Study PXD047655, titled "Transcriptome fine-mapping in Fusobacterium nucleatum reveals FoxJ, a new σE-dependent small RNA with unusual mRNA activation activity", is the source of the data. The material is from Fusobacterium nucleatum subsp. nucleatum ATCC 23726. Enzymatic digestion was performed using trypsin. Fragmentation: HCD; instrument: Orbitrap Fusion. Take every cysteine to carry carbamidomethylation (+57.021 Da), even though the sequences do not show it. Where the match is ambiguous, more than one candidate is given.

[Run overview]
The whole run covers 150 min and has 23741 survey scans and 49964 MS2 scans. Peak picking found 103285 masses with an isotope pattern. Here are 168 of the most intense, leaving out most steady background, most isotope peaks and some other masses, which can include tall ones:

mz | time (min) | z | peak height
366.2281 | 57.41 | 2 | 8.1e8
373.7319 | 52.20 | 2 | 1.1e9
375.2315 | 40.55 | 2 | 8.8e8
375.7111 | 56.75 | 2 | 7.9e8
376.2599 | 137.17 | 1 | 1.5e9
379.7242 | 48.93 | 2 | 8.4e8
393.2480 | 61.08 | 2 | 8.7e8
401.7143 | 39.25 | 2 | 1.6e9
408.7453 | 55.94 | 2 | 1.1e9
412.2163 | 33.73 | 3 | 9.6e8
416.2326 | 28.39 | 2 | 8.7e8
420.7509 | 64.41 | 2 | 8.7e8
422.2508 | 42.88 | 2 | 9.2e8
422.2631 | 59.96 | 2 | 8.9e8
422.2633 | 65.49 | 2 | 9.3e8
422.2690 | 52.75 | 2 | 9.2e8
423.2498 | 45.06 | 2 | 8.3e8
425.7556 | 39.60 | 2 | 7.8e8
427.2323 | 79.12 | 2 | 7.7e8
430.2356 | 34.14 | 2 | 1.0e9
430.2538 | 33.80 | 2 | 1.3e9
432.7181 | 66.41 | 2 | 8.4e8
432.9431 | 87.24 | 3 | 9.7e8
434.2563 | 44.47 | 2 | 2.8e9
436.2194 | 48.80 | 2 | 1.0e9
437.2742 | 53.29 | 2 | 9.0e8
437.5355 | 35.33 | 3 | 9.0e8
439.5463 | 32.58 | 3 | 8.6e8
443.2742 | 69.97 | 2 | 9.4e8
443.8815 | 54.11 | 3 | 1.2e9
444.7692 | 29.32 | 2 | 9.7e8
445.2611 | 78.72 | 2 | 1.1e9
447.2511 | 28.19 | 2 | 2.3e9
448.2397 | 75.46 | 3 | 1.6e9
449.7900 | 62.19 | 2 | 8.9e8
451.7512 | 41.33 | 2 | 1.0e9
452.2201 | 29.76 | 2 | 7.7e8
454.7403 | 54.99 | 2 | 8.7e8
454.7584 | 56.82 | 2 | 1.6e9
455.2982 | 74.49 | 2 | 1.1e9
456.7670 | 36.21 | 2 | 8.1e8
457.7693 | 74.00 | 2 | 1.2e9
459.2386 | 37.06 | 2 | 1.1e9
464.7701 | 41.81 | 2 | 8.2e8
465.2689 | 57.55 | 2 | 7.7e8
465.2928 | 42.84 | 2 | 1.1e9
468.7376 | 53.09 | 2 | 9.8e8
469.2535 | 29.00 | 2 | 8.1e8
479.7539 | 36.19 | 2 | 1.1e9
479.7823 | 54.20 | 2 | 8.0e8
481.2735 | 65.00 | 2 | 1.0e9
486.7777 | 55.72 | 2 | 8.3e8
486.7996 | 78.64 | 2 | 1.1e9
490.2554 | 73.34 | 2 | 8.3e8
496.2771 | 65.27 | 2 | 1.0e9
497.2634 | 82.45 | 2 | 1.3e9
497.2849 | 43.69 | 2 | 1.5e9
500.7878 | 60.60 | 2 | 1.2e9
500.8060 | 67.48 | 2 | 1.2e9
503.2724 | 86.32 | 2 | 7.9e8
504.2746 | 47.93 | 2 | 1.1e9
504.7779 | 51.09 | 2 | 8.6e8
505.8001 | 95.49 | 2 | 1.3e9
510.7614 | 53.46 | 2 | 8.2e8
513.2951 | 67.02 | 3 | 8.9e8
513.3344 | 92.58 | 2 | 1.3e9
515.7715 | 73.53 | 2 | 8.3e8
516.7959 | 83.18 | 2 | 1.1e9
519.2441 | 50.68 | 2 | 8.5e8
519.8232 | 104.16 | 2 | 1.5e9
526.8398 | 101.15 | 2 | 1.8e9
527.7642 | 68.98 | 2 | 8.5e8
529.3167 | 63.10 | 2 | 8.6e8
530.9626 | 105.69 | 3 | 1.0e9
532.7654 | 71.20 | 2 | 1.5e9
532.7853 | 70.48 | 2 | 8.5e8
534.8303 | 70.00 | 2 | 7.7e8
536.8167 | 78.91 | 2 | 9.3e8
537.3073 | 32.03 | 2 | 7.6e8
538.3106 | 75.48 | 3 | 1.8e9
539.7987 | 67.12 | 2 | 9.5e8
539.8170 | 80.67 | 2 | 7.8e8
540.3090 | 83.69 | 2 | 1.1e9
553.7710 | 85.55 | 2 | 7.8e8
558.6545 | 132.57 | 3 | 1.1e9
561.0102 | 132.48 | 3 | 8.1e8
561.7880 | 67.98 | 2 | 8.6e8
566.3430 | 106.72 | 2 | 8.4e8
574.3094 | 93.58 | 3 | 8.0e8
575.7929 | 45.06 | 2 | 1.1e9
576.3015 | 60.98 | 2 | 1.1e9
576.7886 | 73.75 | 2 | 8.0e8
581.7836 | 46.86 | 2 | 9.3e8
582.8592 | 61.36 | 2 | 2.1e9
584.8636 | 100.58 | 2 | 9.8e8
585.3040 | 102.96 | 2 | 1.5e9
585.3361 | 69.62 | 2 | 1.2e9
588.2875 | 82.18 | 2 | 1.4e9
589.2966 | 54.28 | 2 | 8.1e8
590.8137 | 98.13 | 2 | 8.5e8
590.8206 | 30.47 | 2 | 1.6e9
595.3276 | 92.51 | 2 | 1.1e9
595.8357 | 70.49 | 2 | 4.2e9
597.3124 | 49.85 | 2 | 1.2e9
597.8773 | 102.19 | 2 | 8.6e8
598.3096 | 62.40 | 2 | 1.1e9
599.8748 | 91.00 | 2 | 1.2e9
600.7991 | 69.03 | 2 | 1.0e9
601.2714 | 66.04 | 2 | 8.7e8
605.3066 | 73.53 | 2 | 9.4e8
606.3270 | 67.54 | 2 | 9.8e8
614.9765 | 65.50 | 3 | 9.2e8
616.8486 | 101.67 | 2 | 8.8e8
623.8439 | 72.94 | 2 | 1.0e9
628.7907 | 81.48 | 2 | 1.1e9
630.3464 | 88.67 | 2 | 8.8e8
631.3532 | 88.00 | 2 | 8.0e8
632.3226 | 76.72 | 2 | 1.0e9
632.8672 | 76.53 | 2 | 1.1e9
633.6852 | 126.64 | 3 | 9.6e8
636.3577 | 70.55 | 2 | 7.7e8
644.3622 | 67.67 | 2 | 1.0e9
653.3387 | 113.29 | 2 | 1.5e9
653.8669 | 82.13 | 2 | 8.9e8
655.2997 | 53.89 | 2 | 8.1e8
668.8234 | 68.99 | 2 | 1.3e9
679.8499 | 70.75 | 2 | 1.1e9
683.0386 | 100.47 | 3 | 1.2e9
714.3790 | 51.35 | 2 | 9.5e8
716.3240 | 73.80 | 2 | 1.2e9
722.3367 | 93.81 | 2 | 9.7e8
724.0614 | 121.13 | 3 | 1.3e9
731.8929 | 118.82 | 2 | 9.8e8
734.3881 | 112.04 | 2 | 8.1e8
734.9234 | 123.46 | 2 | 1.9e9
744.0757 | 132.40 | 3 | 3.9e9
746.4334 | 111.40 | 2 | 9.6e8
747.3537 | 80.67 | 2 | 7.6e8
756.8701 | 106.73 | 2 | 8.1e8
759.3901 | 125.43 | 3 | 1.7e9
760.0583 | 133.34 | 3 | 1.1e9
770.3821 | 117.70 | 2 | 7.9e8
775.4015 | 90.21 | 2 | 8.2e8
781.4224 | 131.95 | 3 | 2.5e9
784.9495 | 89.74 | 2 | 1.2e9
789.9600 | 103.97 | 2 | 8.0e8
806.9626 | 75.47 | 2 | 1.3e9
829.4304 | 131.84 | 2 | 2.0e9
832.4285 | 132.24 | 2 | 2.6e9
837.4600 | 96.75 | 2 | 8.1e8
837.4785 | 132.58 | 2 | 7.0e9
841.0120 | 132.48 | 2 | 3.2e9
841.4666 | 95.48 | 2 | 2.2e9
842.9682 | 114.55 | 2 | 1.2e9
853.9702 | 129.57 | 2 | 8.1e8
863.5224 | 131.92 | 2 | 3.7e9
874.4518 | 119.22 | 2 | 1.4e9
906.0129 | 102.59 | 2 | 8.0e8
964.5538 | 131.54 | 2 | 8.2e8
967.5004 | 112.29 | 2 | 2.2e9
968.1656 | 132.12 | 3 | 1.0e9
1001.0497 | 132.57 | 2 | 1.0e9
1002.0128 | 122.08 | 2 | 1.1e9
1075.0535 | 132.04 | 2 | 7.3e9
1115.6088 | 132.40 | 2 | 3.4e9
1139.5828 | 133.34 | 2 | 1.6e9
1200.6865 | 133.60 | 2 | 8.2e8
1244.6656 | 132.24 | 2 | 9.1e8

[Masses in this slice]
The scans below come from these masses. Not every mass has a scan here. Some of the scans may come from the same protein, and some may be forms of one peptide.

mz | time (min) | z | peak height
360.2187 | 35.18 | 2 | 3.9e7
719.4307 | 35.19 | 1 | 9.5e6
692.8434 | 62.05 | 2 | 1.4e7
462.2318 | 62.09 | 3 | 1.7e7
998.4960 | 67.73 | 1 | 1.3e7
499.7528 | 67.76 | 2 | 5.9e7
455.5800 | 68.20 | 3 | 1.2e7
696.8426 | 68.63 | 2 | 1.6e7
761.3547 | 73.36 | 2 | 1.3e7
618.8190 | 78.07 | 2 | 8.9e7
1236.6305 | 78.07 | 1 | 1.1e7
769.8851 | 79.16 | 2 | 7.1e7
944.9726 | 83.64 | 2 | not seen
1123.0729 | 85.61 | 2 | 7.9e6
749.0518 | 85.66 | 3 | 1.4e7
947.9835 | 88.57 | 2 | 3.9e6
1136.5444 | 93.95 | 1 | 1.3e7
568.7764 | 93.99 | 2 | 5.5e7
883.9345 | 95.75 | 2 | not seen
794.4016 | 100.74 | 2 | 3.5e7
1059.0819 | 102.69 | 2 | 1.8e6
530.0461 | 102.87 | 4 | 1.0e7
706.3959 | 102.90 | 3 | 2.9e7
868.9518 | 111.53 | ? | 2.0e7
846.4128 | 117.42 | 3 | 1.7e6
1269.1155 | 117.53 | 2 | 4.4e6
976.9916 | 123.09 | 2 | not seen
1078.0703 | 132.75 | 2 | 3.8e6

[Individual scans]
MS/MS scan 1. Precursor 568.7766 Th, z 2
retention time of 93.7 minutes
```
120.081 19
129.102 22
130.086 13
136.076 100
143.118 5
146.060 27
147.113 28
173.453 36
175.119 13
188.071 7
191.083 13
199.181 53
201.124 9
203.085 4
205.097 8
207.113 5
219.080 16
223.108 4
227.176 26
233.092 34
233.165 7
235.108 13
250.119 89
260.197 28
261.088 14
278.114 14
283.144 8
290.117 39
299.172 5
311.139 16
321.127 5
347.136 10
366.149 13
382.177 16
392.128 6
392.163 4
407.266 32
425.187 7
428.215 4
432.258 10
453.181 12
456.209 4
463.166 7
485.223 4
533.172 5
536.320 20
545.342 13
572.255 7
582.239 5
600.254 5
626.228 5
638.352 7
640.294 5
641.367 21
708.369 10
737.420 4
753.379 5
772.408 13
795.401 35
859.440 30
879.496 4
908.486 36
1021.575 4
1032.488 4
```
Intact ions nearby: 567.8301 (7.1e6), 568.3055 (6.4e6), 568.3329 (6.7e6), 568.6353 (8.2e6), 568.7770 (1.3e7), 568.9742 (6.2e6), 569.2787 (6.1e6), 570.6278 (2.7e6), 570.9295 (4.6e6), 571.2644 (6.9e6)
Assigned peaks:
147.113 y1
260.197 y2
407.266 y3
641.367 y5
772.408 y6
859.440 y7
278.114 b2
129.102 y1-H2O
130.086 y1-NH3
261.088 b2-NH3
347.136 b3-H2O
250.119 a2
290.117 int SMA
366.149 int MAY
382.177 int AYF
453.181 int YSMA
120.081 immonium F
136.076 immonium Y
Match: NYSMAYFLK
Confidence: high, 99%

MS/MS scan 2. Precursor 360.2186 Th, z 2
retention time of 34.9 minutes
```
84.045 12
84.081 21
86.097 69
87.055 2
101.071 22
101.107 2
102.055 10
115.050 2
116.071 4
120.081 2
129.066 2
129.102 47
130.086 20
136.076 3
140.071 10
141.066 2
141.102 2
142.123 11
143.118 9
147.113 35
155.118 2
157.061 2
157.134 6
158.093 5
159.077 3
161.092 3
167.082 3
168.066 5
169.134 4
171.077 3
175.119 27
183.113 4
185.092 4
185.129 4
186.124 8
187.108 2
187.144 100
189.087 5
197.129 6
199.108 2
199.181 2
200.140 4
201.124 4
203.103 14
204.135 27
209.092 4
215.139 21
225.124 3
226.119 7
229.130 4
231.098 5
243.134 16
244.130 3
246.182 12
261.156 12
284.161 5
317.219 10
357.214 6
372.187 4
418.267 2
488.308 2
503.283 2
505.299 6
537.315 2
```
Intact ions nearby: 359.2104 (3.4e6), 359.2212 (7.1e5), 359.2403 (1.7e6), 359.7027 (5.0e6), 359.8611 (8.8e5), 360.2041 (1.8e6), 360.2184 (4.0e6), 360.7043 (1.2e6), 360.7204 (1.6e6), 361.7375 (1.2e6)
Assigned peaks:
147.113 y1
204.135 y2
317.219 y3
418.267 y4
505.299 y5
215.139 b2
129.102 y1-H2O
130.086 y1-NH3
186.124 y2-H2O
187.108 y2-NH3
201.124 y4-NH3^2
197.129 b2-H2O
284.161 b3-H2O
187.144 a2
161.092 int ST-CO
171.077 int ST-H2O
189.087 int ST
84.081 immonium K-NH3
86.097 immonium L/I
101.107 immonium K
Match: TISTLGK
Confidence: high, 99%

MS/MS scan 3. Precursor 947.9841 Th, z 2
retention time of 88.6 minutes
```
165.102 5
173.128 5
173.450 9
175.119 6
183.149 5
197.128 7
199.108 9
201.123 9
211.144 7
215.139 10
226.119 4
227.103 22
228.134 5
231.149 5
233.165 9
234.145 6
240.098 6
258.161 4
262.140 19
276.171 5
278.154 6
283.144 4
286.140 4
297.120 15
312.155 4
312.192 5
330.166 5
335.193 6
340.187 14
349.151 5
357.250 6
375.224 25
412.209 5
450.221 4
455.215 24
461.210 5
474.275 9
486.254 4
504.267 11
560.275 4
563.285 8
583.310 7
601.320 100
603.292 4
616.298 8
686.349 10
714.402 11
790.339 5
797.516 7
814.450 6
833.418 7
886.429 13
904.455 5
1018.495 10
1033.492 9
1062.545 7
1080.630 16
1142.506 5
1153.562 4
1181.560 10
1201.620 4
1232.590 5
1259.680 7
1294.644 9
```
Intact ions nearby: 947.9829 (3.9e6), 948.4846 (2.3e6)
Assigned peaks:
262.140 y2
375.224 y3
504.267 y4
601.320 y5
714.402 y6
1062.545 y9
276.171 b2
563.285 b5
833.418 b8
904.455 b9
1018.495 b10
1181.560 b11
1294.644 b12
486.254 y4-H2O
583.310 y5-H2O
258.161 b2-H2O
1153.562 a11
183.149 int IP-CO
199.108 int PE-CO
211.144 int IP
227.103 int PE
340.187 int IPE
349.151 int ANY
455.215 int PELD
Match: KFTADGNVANYIPELDK
Confidence: high, 99%

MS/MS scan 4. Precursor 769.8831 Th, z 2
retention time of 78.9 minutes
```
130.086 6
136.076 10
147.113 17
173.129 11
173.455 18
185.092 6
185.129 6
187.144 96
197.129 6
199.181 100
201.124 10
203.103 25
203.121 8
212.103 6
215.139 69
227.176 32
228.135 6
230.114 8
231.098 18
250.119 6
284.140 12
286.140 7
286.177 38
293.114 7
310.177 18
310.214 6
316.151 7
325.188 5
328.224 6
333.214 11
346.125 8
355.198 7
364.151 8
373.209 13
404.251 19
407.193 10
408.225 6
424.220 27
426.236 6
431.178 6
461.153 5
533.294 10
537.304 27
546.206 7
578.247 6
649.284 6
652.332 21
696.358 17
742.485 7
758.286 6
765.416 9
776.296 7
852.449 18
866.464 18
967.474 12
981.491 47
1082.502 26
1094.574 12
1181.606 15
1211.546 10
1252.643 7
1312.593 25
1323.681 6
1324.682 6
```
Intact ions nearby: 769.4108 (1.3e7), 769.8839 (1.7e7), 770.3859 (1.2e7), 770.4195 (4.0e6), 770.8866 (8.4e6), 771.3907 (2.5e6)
Assigned peaks:
147.113 y1
310.177 y2
424.220 y3
537.304 y4
652.332 y5
765.416 y6
852.449 y7
967.474 y8
1082.502 y9
1211.546 y10
1312.593 y11
227.176 b2
328.224 b3
130.086 y1-NH3
407.193 y3-NH3
310.214 b3-H2O
199.181 a2
316.151 int DSL
346.125 int TED
431.178 int DDSL
461.153 int TEDD
136.076 immonium Y
Match: LITEDDSLDLNYK
Confidence: low, 50%
Other candidates: LITEDDSLDINYK, low, 50%
Likely co-fragmented peptide: TLAASIDGIYEASVK, charge 2, m/z 769.41; its peaks: b2 215.139, b3 286.177, y3 333.214, y4 404.251, y5 533.294, y6 696.358, y8 866.464, y9 981.491, y10 1094.574, y11 1181.606, y12 1252.643, y13 1323.681

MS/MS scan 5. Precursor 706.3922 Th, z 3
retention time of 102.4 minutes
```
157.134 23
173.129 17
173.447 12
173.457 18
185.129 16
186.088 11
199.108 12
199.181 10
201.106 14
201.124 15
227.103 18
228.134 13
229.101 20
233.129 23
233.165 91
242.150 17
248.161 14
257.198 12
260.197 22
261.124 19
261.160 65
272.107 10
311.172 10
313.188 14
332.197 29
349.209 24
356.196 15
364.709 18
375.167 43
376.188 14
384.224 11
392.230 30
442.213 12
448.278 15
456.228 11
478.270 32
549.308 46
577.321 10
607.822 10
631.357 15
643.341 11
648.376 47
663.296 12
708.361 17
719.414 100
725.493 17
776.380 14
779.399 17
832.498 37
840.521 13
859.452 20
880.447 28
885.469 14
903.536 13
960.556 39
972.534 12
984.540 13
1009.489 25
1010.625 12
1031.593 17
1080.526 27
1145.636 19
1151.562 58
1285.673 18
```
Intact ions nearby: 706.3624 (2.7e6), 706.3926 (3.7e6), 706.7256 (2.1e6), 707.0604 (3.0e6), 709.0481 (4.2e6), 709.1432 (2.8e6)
Assigned peaks:
260.197 y2
478.270 y4
549.308 y5
648.376 y6
719.414 y7
832.498 y8
903.536 y9
960.556 y10
1031.593 y11
1145.636 y12
257.198 b2
631.357 b5
364.709 b6^2
859.452 b7
972.534 b8
607.822 b11^2
1285.673 b12
643.341 b12^2
356.196 b6-NH3^2
242.150 int GAI
313.188 int AGAI
375.167 int PYN
456.228 int NPMI
Match: KKPYNPMINAGAIAVASMIK
Confidence: high, 99%
Likely co-fragmented peptide: LFAAETAMEVTTK, charge 2, m/z 706.36; its peaks: y2 248.161, b2 261.160, b3 332.197, y3 349.209, y4 448.278, y5 577.321, y6 708.361, y7 779.399, y8 880.447, y9 1009.489, y10 1080.526, y11 1151.562

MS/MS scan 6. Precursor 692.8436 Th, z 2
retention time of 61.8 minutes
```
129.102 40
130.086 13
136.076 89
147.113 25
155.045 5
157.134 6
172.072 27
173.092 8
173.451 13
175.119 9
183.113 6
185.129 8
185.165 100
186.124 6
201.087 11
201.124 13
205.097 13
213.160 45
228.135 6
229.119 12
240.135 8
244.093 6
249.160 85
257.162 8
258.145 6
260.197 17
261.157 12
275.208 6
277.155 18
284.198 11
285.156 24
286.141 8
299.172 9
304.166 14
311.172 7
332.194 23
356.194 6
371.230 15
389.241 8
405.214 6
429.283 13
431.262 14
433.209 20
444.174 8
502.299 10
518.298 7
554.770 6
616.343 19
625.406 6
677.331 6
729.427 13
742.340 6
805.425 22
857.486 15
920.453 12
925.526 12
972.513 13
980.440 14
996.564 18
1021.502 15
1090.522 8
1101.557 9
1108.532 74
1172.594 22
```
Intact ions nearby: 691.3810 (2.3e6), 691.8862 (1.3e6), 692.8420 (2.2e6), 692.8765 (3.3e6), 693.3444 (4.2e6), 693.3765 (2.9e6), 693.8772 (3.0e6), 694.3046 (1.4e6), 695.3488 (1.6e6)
Assigned peaks:
147.113 y1
805.425 y6
920.453 y7
1021.502 y8
1108.532 y9
554.770 y9^2
277.155 b2
129.102 y1-H2O
130.086 y1-NH3
258.145 y2-H2O
1090.522 y9-H2O
249.160 a2
136.076 immonium Y
Match: YLSTDLMREEK
Confidence: high, 99%
Likely co-fragmented peptide: VIAEDGAINAVANK, charge 2, m/z 692.88; its peaks: b2 213.160, y2 261.157, b3 284.198, y3 332.194, y4 431.262, y5 502.299, y6 616.343, y7 729.427, y9 857.486, y10 972.513, y11 1101.557, y12 1172.594

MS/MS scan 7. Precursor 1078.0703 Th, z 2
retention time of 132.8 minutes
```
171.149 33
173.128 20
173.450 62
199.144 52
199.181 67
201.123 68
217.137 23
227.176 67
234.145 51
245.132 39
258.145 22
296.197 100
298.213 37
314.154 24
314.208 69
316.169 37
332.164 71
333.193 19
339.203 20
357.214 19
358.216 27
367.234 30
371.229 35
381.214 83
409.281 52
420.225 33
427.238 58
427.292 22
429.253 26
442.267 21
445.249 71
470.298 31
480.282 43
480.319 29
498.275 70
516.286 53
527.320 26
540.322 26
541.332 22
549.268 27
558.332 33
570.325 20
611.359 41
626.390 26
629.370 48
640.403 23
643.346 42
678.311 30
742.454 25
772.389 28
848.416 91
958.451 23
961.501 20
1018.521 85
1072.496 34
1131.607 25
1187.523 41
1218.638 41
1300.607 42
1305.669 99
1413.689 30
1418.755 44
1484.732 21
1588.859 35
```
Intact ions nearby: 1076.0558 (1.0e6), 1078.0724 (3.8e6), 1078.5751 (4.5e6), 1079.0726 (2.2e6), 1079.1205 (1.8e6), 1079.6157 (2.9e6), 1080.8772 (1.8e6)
Assigned peaks:
234.145 y2
381.214 y3
480.282 y4
643.346 y5
772.389 y6
958.451 y8
1072.496 y9
1187.523 y10
1300.607 y11
1413.689 y12
1484.732 y13
227.176 b2
314.208 b3
427.292 b4
558.332 b5
742.454 b7
296.197 b3-H2O
409.281 b4-H2O
540.322 b5-H2O
199.181 a2
298.213 int LAI
314.154 int SLM-H2O
316.169 int MLA
332.164 int SLM
358.216 int LML
429.253 int LMLA
445.249 int ISLM
Match: IISLMLAILDNGEEYVFSK
Confidence: high, 99%

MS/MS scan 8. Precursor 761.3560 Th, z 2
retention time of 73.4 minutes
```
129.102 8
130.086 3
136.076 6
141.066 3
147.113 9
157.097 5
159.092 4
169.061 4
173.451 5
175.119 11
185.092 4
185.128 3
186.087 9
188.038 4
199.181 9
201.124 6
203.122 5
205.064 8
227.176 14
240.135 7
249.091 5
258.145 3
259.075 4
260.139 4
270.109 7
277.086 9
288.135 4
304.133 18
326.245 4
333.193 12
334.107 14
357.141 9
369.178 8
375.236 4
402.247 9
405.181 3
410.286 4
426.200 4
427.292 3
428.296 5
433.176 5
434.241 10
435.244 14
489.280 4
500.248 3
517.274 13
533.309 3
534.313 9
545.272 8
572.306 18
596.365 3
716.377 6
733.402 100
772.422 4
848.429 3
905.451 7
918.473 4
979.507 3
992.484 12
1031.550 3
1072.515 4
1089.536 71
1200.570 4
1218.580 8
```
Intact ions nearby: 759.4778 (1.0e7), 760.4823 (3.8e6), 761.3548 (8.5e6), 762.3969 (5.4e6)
Assigned peaks:
175.119 y1
375.236 y3
489.280 y4
733.402 y6
848.429 y7
905.451 y8
992.484 y9
1089.536 y10
545.272 y10^2
1218.580 y11
157.097 b2
304.133 b3
433.176 b4
716.377 y6-NH3
1072.515 y10-NH3
1200.570 y11-H2O
240.135 b3-CH4SO
369.178 b4-CH4SO
129.102 a2
405.181 a4
185.092 int PS
201.124 int SI
205.064 int GM(ox)
249.091 int M(ox)E-CO
259.075 int M(ox)E-H2O
270.109 int GDP
277.086 int M(ox)E
334.107 int GM(ox)E
357.141 int PSGD
Match: VGM(ox)EPSGDPFNSIR
Confidence: high, 99%

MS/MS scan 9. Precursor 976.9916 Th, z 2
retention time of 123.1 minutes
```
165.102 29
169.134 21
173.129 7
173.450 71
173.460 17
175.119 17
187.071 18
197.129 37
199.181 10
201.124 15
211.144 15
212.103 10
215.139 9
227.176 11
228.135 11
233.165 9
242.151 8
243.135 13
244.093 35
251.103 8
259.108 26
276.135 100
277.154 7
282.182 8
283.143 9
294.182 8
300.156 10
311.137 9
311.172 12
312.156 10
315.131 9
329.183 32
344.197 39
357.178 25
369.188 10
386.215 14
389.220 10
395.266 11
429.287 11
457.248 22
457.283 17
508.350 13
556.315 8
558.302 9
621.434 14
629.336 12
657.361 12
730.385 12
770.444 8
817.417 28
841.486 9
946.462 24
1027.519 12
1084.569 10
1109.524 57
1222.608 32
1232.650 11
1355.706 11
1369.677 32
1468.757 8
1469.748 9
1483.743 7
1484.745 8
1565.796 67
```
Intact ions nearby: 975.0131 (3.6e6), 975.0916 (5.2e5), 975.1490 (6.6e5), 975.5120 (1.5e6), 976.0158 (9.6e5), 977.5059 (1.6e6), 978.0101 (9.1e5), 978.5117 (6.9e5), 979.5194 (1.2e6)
Assigned peaks:
294.182 y2
457.248 y3
556.315 y4
657.361 y5
770.444 y6
841.486 y7
1084.569 y9
1483.743 y13
187.071 b2
244.093 b3
357.178 b4
277.154 y2-NH3
329.183 a4
1484.745 y13 iso1
Match: GEGIIEGNVNEALTVYFK
Confidence: fairly high, 90%

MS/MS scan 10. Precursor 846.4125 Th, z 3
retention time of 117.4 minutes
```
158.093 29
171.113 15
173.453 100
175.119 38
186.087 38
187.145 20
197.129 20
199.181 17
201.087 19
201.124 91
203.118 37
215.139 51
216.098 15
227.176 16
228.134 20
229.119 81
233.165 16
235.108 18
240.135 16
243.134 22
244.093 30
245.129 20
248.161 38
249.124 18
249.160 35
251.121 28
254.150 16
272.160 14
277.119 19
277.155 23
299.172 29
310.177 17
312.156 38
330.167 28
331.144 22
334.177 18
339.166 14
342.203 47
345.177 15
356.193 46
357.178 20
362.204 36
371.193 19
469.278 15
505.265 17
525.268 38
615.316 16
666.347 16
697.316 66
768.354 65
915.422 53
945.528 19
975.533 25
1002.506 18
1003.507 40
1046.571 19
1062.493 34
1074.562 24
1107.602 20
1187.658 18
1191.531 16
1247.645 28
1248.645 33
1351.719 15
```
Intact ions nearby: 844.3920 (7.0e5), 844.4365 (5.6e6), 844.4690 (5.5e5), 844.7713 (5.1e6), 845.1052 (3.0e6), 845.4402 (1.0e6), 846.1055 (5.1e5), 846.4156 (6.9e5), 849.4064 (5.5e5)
Assigned peaks:
248.161 y2
362.204 y3
525.268 y4
697.316 y6
768.354 y7
915.422 y8
1062.493 y9
1191.531 y10
186.087 b2
299.172 b3
356.193 b4
469.278 b5
345.177 y3-NH3
339.166 b4-NH3
615.316 b6-NH3
158.093 a2
244.093 int AGD
312.156 int TLD-H2O
330.167 int TLD
334.177 int GIY
Match: NALGIYVTTLDGQEFFAGDYNTK
Confidence: high, 99%

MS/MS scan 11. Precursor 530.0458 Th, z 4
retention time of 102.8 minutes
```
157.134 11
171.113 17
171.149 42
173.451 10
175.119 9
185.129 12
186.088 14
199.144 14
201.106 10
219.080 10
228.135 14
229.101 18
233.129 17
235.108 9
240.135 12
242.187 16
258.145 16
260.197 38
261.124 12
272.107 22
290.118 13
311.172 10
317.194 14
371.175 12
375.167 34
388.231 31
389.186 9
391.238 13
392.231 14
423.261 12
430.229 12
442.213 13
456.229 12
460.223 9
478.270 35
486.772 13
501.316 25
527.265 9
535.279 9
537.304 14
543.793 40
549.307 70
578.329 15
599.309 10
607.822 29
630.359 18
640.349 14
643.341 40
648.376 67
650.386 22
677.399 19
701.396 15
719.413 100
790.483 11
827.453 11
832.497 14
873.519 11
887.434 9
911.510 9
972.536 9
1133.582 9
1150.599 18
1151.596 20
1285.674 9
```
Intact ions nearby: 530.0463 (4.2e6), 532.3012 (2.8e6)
Same neutral mass as scan 5, at another charge and at about the same time. The peaks in common include scan 5's b12, b12^2, y2, y4, y5, y6, y7 and y8.
Assigned peaks:
260.197 y2
391.238 y3
478.270 y4
549.307 y5
648.376 y6
719.413 y7
832.497 y8
430.229 b7^2
972.536 b8
486.772 b8^2
543.793 b9^2
607.822 b11^2
1285.674 b12
643.341 b12^2
242.187 y2-H2O
630.359 y6-H2O
701.396 y7-H2O
535.279 b9-NH3^2
599.309 b11-NH3^2
157.134 int AI-CO
171.113 int AV
185.129 int AI
186.088 int NA
201.106 int PM-CO
219.080 int SM
228.135 int IN
229.101 int PM
233.129 int PY-CO
240.135 int VAS-H2O
258.145 int VAS
261.124 int PY
272.107 int ASM-H2O
290.118 int ASM
375.167 int PYN
389.186 int VASM
456.229 int NPMI
527.265 int PMINA
Match: KKPYNPMINAGAIAVASMIK
Confidence: high, 99%
Likely co-fragmented peptide: VVLKEEEILNYLK, charge 3, m/z 530.64; its peaks: b2 199.144, y3 423.261, y4 537.304, y5 650.386, b7 827.453, y9 1150.599

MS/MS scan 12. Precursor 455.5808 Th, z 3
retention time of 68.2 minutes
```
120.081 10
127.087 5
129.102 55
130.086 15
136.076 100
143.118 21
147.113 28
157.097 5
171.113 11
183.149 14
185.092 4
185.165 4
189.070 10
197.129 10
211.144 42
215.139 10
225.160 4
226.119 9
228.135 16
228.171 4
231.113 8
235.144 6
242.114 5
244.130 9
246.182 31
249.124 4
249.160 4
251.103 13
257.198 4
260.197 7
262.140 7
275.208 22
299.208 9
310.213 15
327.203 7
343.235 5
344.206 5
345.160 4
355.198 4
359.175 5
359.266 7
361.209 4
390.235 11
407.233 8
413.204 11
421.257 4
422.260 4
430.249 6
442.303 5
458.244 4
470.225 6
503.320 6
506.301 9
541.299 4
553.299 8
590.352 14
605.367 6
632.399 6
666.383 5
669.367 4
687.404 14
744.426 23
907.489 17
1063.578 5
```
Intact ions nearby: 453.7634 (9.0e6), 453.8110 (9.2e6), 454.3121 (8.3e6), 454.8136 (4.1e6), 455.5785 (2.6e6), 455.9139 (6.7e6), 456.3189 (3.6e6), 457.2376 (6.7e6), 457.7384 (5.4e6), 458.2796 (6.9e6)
Assigned peaks:
147.113 y1
275.208 y2
390.235 y3
503.320 y4
590.352 y5
687.404 y6
344.206 y6^2
744.426 y7
907.489 y8
1063.578 y10
355.198 y10^3
189.070 b2
359.175 b4
458.244 b5
129.102 y1-H2O
130.086 y1-NH3
257.198 y2-H2O
430.249 a5
228.135 int GIG
242.114 int GPS
327.203 int GIGV
413.204 int PSLD
541.299 int PSLDK
136.076 immonium Y
Match: MGIGVYGPSLDKK
Confidence: high, 99%

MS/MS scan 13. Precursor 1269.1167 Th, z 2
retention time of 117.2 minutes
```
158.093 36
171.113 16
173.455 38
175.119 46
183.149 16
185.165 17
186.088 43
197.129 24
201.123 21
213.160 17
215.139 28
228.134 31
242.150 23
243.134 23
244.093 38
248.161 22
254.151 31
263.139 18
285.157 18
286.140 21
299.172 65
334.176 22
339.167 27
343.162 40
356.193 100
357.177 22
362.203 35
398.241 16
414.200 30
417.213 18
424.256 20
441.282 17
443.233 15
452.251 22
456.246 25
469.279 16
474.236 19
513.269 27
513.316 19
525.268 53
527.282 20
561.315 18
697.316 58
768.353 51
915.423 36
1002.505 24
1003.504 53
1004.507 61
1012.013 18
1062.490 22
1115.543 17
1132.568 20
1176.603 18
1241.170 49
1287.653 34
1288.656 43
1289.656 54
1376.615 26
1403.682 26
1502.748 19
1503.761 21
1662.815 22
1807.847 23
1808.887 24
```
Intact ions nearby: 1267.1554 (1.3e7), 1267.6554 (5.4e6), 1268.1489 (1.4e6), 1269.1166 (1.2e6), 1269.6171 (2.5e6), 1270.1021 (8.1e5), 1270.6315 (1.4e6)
The same neutral mass as scan 10, in a different charge state and at about the same time. Shared peaks include that scan's b5, y2, y3, y4, y6, y7, y8 and y9.
Assigned peaks:
248.161 y2
362.203 y3
525.268 y4
697.316 y6
768.353 y7
915.423 y8
1062.490 y9
1376.615 y12
186.088 b2
299.172 b3
356.193 b4
469.279 b5
339.167 b4-NH3
452.251 b5-NH3
158.093 a2
441.282 a5
242.150 int ALG
244.093 int AGD
286.140 int LDG
334.176 int GIY
414.200 int LDGQ
Match: NALGIYVTTLDGQEFFAGDYNTK
Confidence: high, 99%

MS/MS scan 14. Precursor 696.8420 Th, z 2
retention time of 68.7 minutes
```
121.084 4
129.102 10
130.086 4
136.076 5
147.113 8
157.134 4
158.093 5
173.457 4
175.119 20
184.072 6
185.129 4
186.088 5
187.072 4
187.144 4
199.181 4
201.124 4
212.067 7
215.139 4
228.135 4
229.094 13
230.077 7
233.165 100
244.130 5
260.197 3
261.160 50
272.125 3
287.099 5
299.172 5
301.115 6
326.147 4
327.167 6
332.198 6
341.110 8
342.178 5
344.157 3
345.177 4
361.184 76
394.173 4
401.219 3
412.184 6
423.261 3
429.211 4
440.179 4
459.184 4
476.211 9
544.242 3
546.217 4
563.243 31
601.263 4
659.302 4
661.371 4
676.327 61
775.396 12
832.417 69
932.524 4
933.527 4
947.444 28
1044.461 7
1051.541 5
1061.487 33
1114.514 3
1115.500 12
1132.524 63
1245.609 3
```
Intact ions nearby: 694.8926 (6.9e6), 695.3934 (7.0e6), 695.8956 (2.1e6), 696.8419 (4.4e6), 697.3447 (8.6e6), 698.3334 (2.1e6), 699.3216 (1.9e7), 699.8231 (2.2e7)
Assigned peaks:
175.119 y1
361.184 y3
476.211 y4
563.243 y5
676.327 y6
775.396 y7
832.417 y8
947.444 y9
1061.487 y10
1132.524 y11
1245.609 y12
261.160 b2
332.198 b3
158.093 y1-NH3
344.157 y3-NH3
459.184 y4-NH3
546.217 y5-NH3
659.302 y6-NH3
1044.461 y10-NH3
1114.514 y11-H2O
1115.500 y11-NH3
429.211 b4-NH3
544.242 b5-NH3
601.263 b6-NH3
233.165 a2
157.134 int LA-CO
185.129 int LA
186.088 int AN
187.072 int GE
201.124 int LS
230.077 int ND
272.125 int DGV
287.099 int NDG
299.172 int LAN
301.115 int AND
Match: FLANDGVLSN(deam)GER
Confidence: high, 99%

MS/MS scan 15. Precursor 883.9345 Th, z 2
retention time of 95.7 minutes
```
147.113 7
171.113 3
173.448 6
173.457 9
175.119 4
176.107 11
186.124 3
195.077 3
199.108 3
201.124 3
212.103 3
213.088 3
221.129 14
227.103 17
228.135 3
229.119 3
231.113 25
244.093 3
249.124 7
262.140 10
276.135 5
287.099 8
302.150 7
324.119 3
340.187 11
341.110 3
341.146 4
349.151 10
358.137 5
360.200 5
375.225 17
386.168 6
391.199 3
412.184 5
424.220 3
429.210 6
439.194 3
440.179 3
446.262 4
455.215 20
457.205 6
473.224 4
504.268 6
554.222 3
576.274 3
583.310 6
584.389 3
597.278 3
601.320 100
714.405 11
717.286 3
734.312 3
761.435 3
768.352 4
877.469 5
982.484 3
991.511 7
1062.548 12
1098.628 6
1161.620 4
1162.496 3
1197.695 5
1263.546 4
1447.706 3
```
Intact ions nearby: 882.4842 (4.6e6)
Relative to scan 3, the neutral mass is about 128.10 Da lighter. Shared peaks include that scan's y2, y3, y4, y5, y6 and y9.
Assigned peaks:
147.113 y1
262.140 y2
375.225 y3
504.268 y4
601.320 y5
714.405 y6
877.469 y7
991.511 y8
1062.548 y9
1161.620 y10
1447.706 y13
249.124 b2
583.310 y5-H2O
231.113 b2-H2O
302.150 b3-H2O
221.129 a2
171.113 int VA
199.108 int PE-CO
201.124 int LD-CO
227.103 int PE
229.119 int LD
244.093 int ADG
287.099 int DGN
340.187 int IPE
349.151 int ANY
358.137 int ADGN
386.168 int DGNV
391.199 int NYI
455.215 int PELD
Match: FTADGNVANYIPELDK
Confidence: high, 99%

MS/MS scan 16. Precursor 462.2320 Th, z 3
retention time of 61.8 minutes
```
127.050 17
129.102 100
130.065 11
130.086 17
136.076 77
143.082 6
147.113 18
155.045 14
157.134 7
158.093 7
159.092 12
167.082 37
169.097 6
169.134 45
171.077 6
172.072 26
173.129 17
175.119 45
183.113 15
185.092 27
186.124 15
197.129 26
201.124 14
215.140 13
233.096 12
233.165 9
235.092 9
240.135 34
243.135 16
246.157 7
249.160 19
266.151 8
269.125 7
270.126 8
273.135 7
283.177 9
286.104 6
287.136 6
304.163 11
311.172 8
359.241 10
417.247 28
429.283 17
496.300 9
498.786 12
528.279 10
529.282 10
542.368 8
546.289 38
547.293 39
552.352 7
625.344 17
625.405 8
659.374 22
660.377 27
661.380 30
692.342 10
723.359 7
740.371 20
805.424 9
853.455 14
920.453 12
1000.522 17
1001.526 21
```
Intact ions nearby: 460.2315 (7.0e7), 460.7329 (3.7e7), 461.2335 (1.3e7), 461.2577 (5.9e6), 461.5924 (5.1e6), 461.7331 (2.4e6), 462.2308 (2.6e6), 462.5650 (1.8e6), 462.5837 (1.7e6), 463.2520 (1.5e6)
Same neutral mass as scan 6, in a different charge state and at about the same time. Recurring here: scan 6's y1, y6 and y7.
Assigned peaks:
147.113 y1
692.342 y5
805.424 y6
920.453 y7
129.102 y1-H2O
130.086 y1-NH3
249.160 a2
136.076 immonium Y
Match: YLSTDLMREEK
Confidence: fairly high, 90%

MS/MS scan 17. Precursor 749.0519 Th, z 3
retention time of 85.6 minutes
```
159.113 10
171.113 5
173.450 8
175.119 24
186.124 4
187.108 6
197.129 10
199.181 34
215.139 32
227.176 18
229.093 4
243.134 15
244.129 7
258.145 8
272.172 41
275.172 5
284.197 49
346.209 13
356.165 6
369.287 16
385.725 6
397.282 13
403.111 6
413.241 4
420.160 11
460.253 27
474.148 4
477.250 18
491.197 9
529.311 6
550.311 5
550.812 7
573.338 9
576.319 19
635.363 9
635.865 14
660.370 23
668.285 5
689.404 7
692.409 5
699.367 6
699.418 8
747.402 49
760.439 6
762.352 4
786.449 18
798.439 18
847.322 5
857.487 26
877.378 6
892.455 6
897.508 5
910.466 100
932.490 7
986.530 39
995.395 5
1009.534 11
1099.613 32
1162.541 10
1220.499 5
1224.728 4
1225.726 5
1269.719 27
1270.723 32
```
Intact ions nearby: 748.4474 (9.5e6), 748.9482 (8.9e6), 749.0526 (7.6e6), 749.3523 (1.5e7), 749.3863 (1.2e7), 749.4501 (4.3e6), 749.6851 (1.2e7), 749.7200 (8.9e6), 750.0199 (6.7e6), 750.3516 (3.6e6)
Assigned peaks:
275.172 y2
346.209 y3
477.250 y4
576.319 y5
689.404 y6
760.439 y7
932.490 y9
1162.541 y11
699.367 b6
798.439 b7
897.508 b8
258.145 y2-NH3
Match: LDKLDNVVSVDDGDAIVMAQK
Confidence: fairly high, 90%
Likely co-fragmented peptide: IIGLLEASGIKEPR, charge 2, m/z 748.45; its peaks: y1 175.119, b2 227.176, y2 272.172, b3 284.197, b4 397.282, y4 529.311, y6 699.418, y7 786.449, y8 857.487, y9 986.530, y10 1099.613, b12 1224.728, y12 1269.719

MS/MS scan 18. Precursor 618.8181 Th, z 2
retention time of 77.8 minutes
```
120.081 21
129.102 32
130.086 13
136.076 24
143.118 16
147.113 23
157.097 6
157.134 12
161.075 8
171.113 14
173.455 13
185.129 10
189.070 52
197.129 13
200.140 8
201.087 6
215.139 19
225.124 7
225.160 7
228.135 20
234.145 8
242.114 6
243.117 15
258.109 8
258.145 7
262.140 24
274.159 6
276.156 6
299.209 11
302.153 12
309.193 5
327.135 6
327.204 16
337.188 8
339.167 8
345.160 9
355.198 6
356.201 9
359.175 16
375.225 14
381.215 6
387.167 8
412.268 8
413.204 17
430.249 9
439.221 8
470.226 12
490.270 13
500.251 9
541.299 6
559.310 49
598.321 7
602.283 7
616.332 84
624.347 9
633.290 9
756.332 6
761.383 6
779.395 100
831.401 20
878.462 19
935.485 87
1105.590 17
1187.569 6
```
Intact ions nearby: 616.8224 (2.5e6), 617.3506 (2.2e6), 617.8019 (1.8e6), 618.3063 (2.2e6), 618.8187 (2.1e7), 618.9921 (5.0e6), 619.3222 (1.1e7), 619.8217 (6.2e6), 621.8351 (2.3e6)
Against scan 12, the neutral mass is about 128.10 Da lighter. Recurring here: scan 12's b2, b4 and y1. Shifted by that mass: scan 12's y3 to 262.140 (y2 here), y4 to 375.225 (y3 here), y6 to 559.310 (y5 here), y7 to 616.332 (y6 here), y8 to 779.395 (y7 here).
Assigned peaks:
147.113 y1
262.140 y2
375.225 y3
559.310 y5
616.332 y6
779.395 y7
878.462 y8
935.485 y9
1105.590 y11
189.070 b2
302.153 b3
359.175 b4
129.102 y1-H2O
130.086 y1-NH3
541.299 y5-H2O
598.321 y6-H2O
761.383 y7-H2O
161.075 a2
274.159 a3
143.118 int GI-CO
157.097 int GV
171.113 int GI
228.135 int GIG
242.114 int GPS
327.204 int GIGV
355.198 int GPSL
413.204 int PSLD
136.076 immonium Y
Match: MGIGVYGPSLDK
Confidence: high, 99%

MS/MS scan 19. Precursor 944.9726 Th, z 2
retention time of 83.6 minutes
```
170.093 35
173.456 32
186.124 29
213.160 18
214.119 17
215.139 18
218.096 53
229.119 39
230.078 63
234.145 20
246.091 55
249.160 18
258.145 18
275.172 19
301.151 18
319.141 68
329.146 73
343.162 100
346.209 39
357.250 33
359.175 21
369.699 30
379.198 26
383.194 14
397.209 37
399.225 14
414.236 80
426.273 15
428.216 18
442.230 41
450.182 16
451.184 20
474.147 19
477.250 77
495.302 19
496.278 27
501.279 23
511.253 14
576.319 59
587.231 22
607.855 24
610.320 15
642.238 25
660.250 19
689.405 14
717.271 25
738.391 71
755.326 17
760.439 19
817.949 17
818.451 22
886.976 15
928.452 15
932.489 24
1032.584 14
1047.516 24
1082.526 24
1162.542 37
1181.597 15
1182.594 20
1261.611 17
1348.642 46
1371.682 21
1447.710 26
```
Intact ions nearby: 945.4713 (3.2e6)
Compared with scan 17, this peptide measures about 356.20 Da lighter. Shared peaks include that scan's y2, y3, y4, y5, y6, y7, y9 and y11. Moved by the same mass: scan 17's b6 to 343.162 (b3 here), b7 to 442.230 (b4 here).
Assigned peaks:
275.172 y2
346.209 y3
477.250 y4
576.319 y5
689.405 y6
760.439 y7
932.489 y9
1047.516 y10
1162.542 y11
1261.611 y12
1348.642 y13
1447.710 y14
229.119 b2
343.162 b3
442.230 b4
258.145 y2-NH3
610.320 b6-H2O
414.236 a4
329.146 int DNV
399.225 int DAIV
428.216 int DNVV
Match: LDNVVSVDDGDAIVMAQK
Confidence: high, 99%

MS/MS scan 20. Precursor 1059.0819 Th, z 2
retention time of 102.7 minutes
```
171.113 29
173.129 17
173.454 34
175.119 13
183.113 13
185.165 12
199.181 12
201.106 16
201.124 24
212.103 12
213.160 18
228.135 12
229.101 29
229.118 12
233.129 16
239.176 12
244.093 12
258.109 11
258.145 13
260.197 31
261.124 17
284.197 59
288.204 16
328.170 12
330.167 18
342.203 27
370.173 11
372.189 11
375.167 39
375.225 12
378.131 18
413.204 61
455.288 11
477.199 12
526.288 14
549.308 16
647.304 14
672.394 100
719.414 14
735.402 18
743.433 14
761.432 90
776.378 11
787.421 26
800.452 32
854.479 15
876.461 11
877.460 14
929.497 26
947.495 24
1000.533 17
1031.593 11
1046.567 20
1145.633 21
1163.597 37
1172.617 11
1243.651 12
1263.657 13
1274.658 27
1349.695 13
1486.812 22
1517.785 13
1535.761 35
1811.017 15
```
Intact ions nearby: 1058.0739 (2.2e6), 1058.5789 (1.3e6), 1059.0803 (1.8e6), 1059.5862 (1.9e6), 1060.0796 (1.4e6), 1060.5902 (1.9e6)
Same neutral mass as scan 11, in a different charge state and at about the same time. Shared peaks include scan 11's y2, y5 and y7.
Assigned peaks:
260.197 y2
549.308 y5
719.414 y7
1031.593 y11
1145.633 y12
1486.812 y15
735.402 b14^2
929.497 b18^2
Match: KKPYNPMINAGAIAVASMIK
Confidence: fairly high, 90%

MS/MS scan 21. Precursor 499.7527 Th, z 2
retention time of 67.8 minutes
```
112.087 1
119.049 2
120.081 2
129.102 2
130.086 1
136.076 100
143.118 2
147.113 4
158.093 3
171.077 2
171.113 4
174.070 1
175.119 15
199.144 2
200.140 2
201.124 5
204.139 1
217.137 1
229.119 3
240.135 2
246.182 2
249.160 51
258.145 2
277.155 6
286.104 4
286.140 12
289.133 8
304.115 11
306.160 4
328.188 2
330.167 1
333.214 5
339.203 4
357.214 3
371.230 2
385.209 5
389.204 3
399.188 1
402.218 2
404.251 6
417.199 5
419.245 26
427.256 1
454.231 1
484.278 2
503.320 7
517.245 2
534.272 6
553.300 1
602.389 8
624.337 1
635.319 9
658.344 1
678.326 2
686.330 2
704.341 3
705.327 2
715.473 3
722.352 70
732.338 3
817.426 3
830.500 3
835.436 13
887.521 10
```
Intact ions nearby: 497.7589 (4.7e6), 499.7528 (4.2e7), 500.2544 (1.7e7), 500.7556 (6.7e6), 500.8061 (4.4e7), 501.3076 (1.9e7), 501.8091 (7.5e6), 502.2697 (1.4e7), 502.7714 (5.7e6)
Against scan 6, this peptide measures about 386.18 Da lighter. Recurring here: that scan's b2. Moved by the same mass: that scan's y6 to 419.245 (y3 here), y7 to 534.272 (y4 here), y8 to 635.319 (y5 here), y9 to 722.352 (y6 here).
Assigned peaks:
175.119 y1
306.160 y2
419.245 y3
534.272 y4
635.319 y5
722.352 y6
835.436 y7
277.155 b2
158.093 y1-NH3
289.133 y2-NH3
402.218 y3-NH3
517.245 y4-NH3
704.341 y6-H2O
705.327 y6-NH3
817.426 y7-H2O
249.160 a2
201.124 int LS
229.119 int DL
286.104 int STD-H2O
304.115 int STD
330.167 int TDL
417.199 int LSTD
112.087 immonium R-NH3
136.076 immonium Y
Match: YLSTDLMR
Confidence: high, 99%

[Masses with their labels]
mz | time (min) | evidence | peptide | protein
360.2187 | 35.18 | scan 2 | TISTLGK | glsA
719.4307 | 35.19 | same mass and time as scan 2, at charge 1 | TISTLGK | glsA
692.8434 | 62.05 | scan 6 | YLSTDLMREEK | srpG2
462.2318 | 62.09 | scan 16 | YLSTDLMREEK | srpG2
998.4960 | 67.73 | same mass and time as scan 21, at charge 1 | YLSTDLMR | srpG2
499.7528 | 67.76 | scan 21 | YLSTDLMR | srpG2
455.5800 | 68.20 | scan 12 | MGIGVYGPSLDKK | glsA
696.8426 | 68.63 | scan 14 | FLANDGVLSN(deam)GER | glsA
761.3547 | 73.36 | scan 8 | VGM(ox)EPSGDPFNSIR | glsA
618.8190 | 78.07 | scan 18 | MGIGVYGPSLDK | glsA
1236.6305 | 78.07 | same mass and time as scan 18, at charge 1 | MGIGVYGPSLDK | glsA
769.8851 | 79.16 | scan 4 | LITEDDSLDLNYK (I or L uncertain) | glsA
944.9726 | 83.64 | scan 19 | LDNVVSVDDGDAIVMAQK | srpG2
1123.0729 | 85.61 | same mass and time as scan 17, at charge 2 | LDKLDNVVSVDDGDAIVMAQK | srpG2
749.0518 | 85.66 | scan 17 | LDKLDNVVSVDDGDAIVMAQK | srpG2
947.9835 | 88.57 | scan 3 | KFTADGNVANYIPELDK | glsA
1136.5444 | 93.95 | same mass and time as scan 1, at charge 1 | NYSMAYFLK | glsA
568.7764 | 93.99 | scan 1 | NYSMAYFLK | glsA
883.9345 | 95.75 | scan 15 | FTADGNVANYIPELDK | glsA
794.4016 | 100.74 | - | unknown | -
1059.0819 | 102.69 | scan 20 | KKPYNPMINAGAIAVASMIK | glsA
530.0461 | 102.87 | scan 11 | KKPYNPMINAGAIAVASMIK | glsA
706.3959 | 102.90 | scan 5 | KKPYNPMINAGAIAVASMIK | glsA
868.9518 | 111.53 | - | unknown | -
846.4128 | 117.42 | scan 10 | NALGIYVTTLDGQEFFAGDYNTK | glsA
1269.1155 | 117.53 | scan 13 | NALGIYVTTLDGQEFFAGDYNTK | glsA
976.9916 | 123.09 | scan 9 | GEGIIEGNVNEALTVYFK | glsA
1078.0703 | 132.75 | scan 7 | IISLMLAILDNGEEYVFSK | glsA

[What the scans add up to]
- Scans 1, 2, 3, 4, 5, 7, 8, 9, 10, 11, 12, 13, 14, 15, 18 and 20: 13 peptides of Glutaminase (glsA, Q8RDV3). These scans cover residues 14-30, 34-56, 65-97, 105-124, 141-153, 165-191, 201-220 and 270-282 of its 304 residues.
- Scans 6, 16, 17, 19 and 21: 4 peptides of Pyridoxal-phosphate dependent protein (srpG2, D5RAF5). These scans cover residues 241-261 and 304-314 of its 336 residues.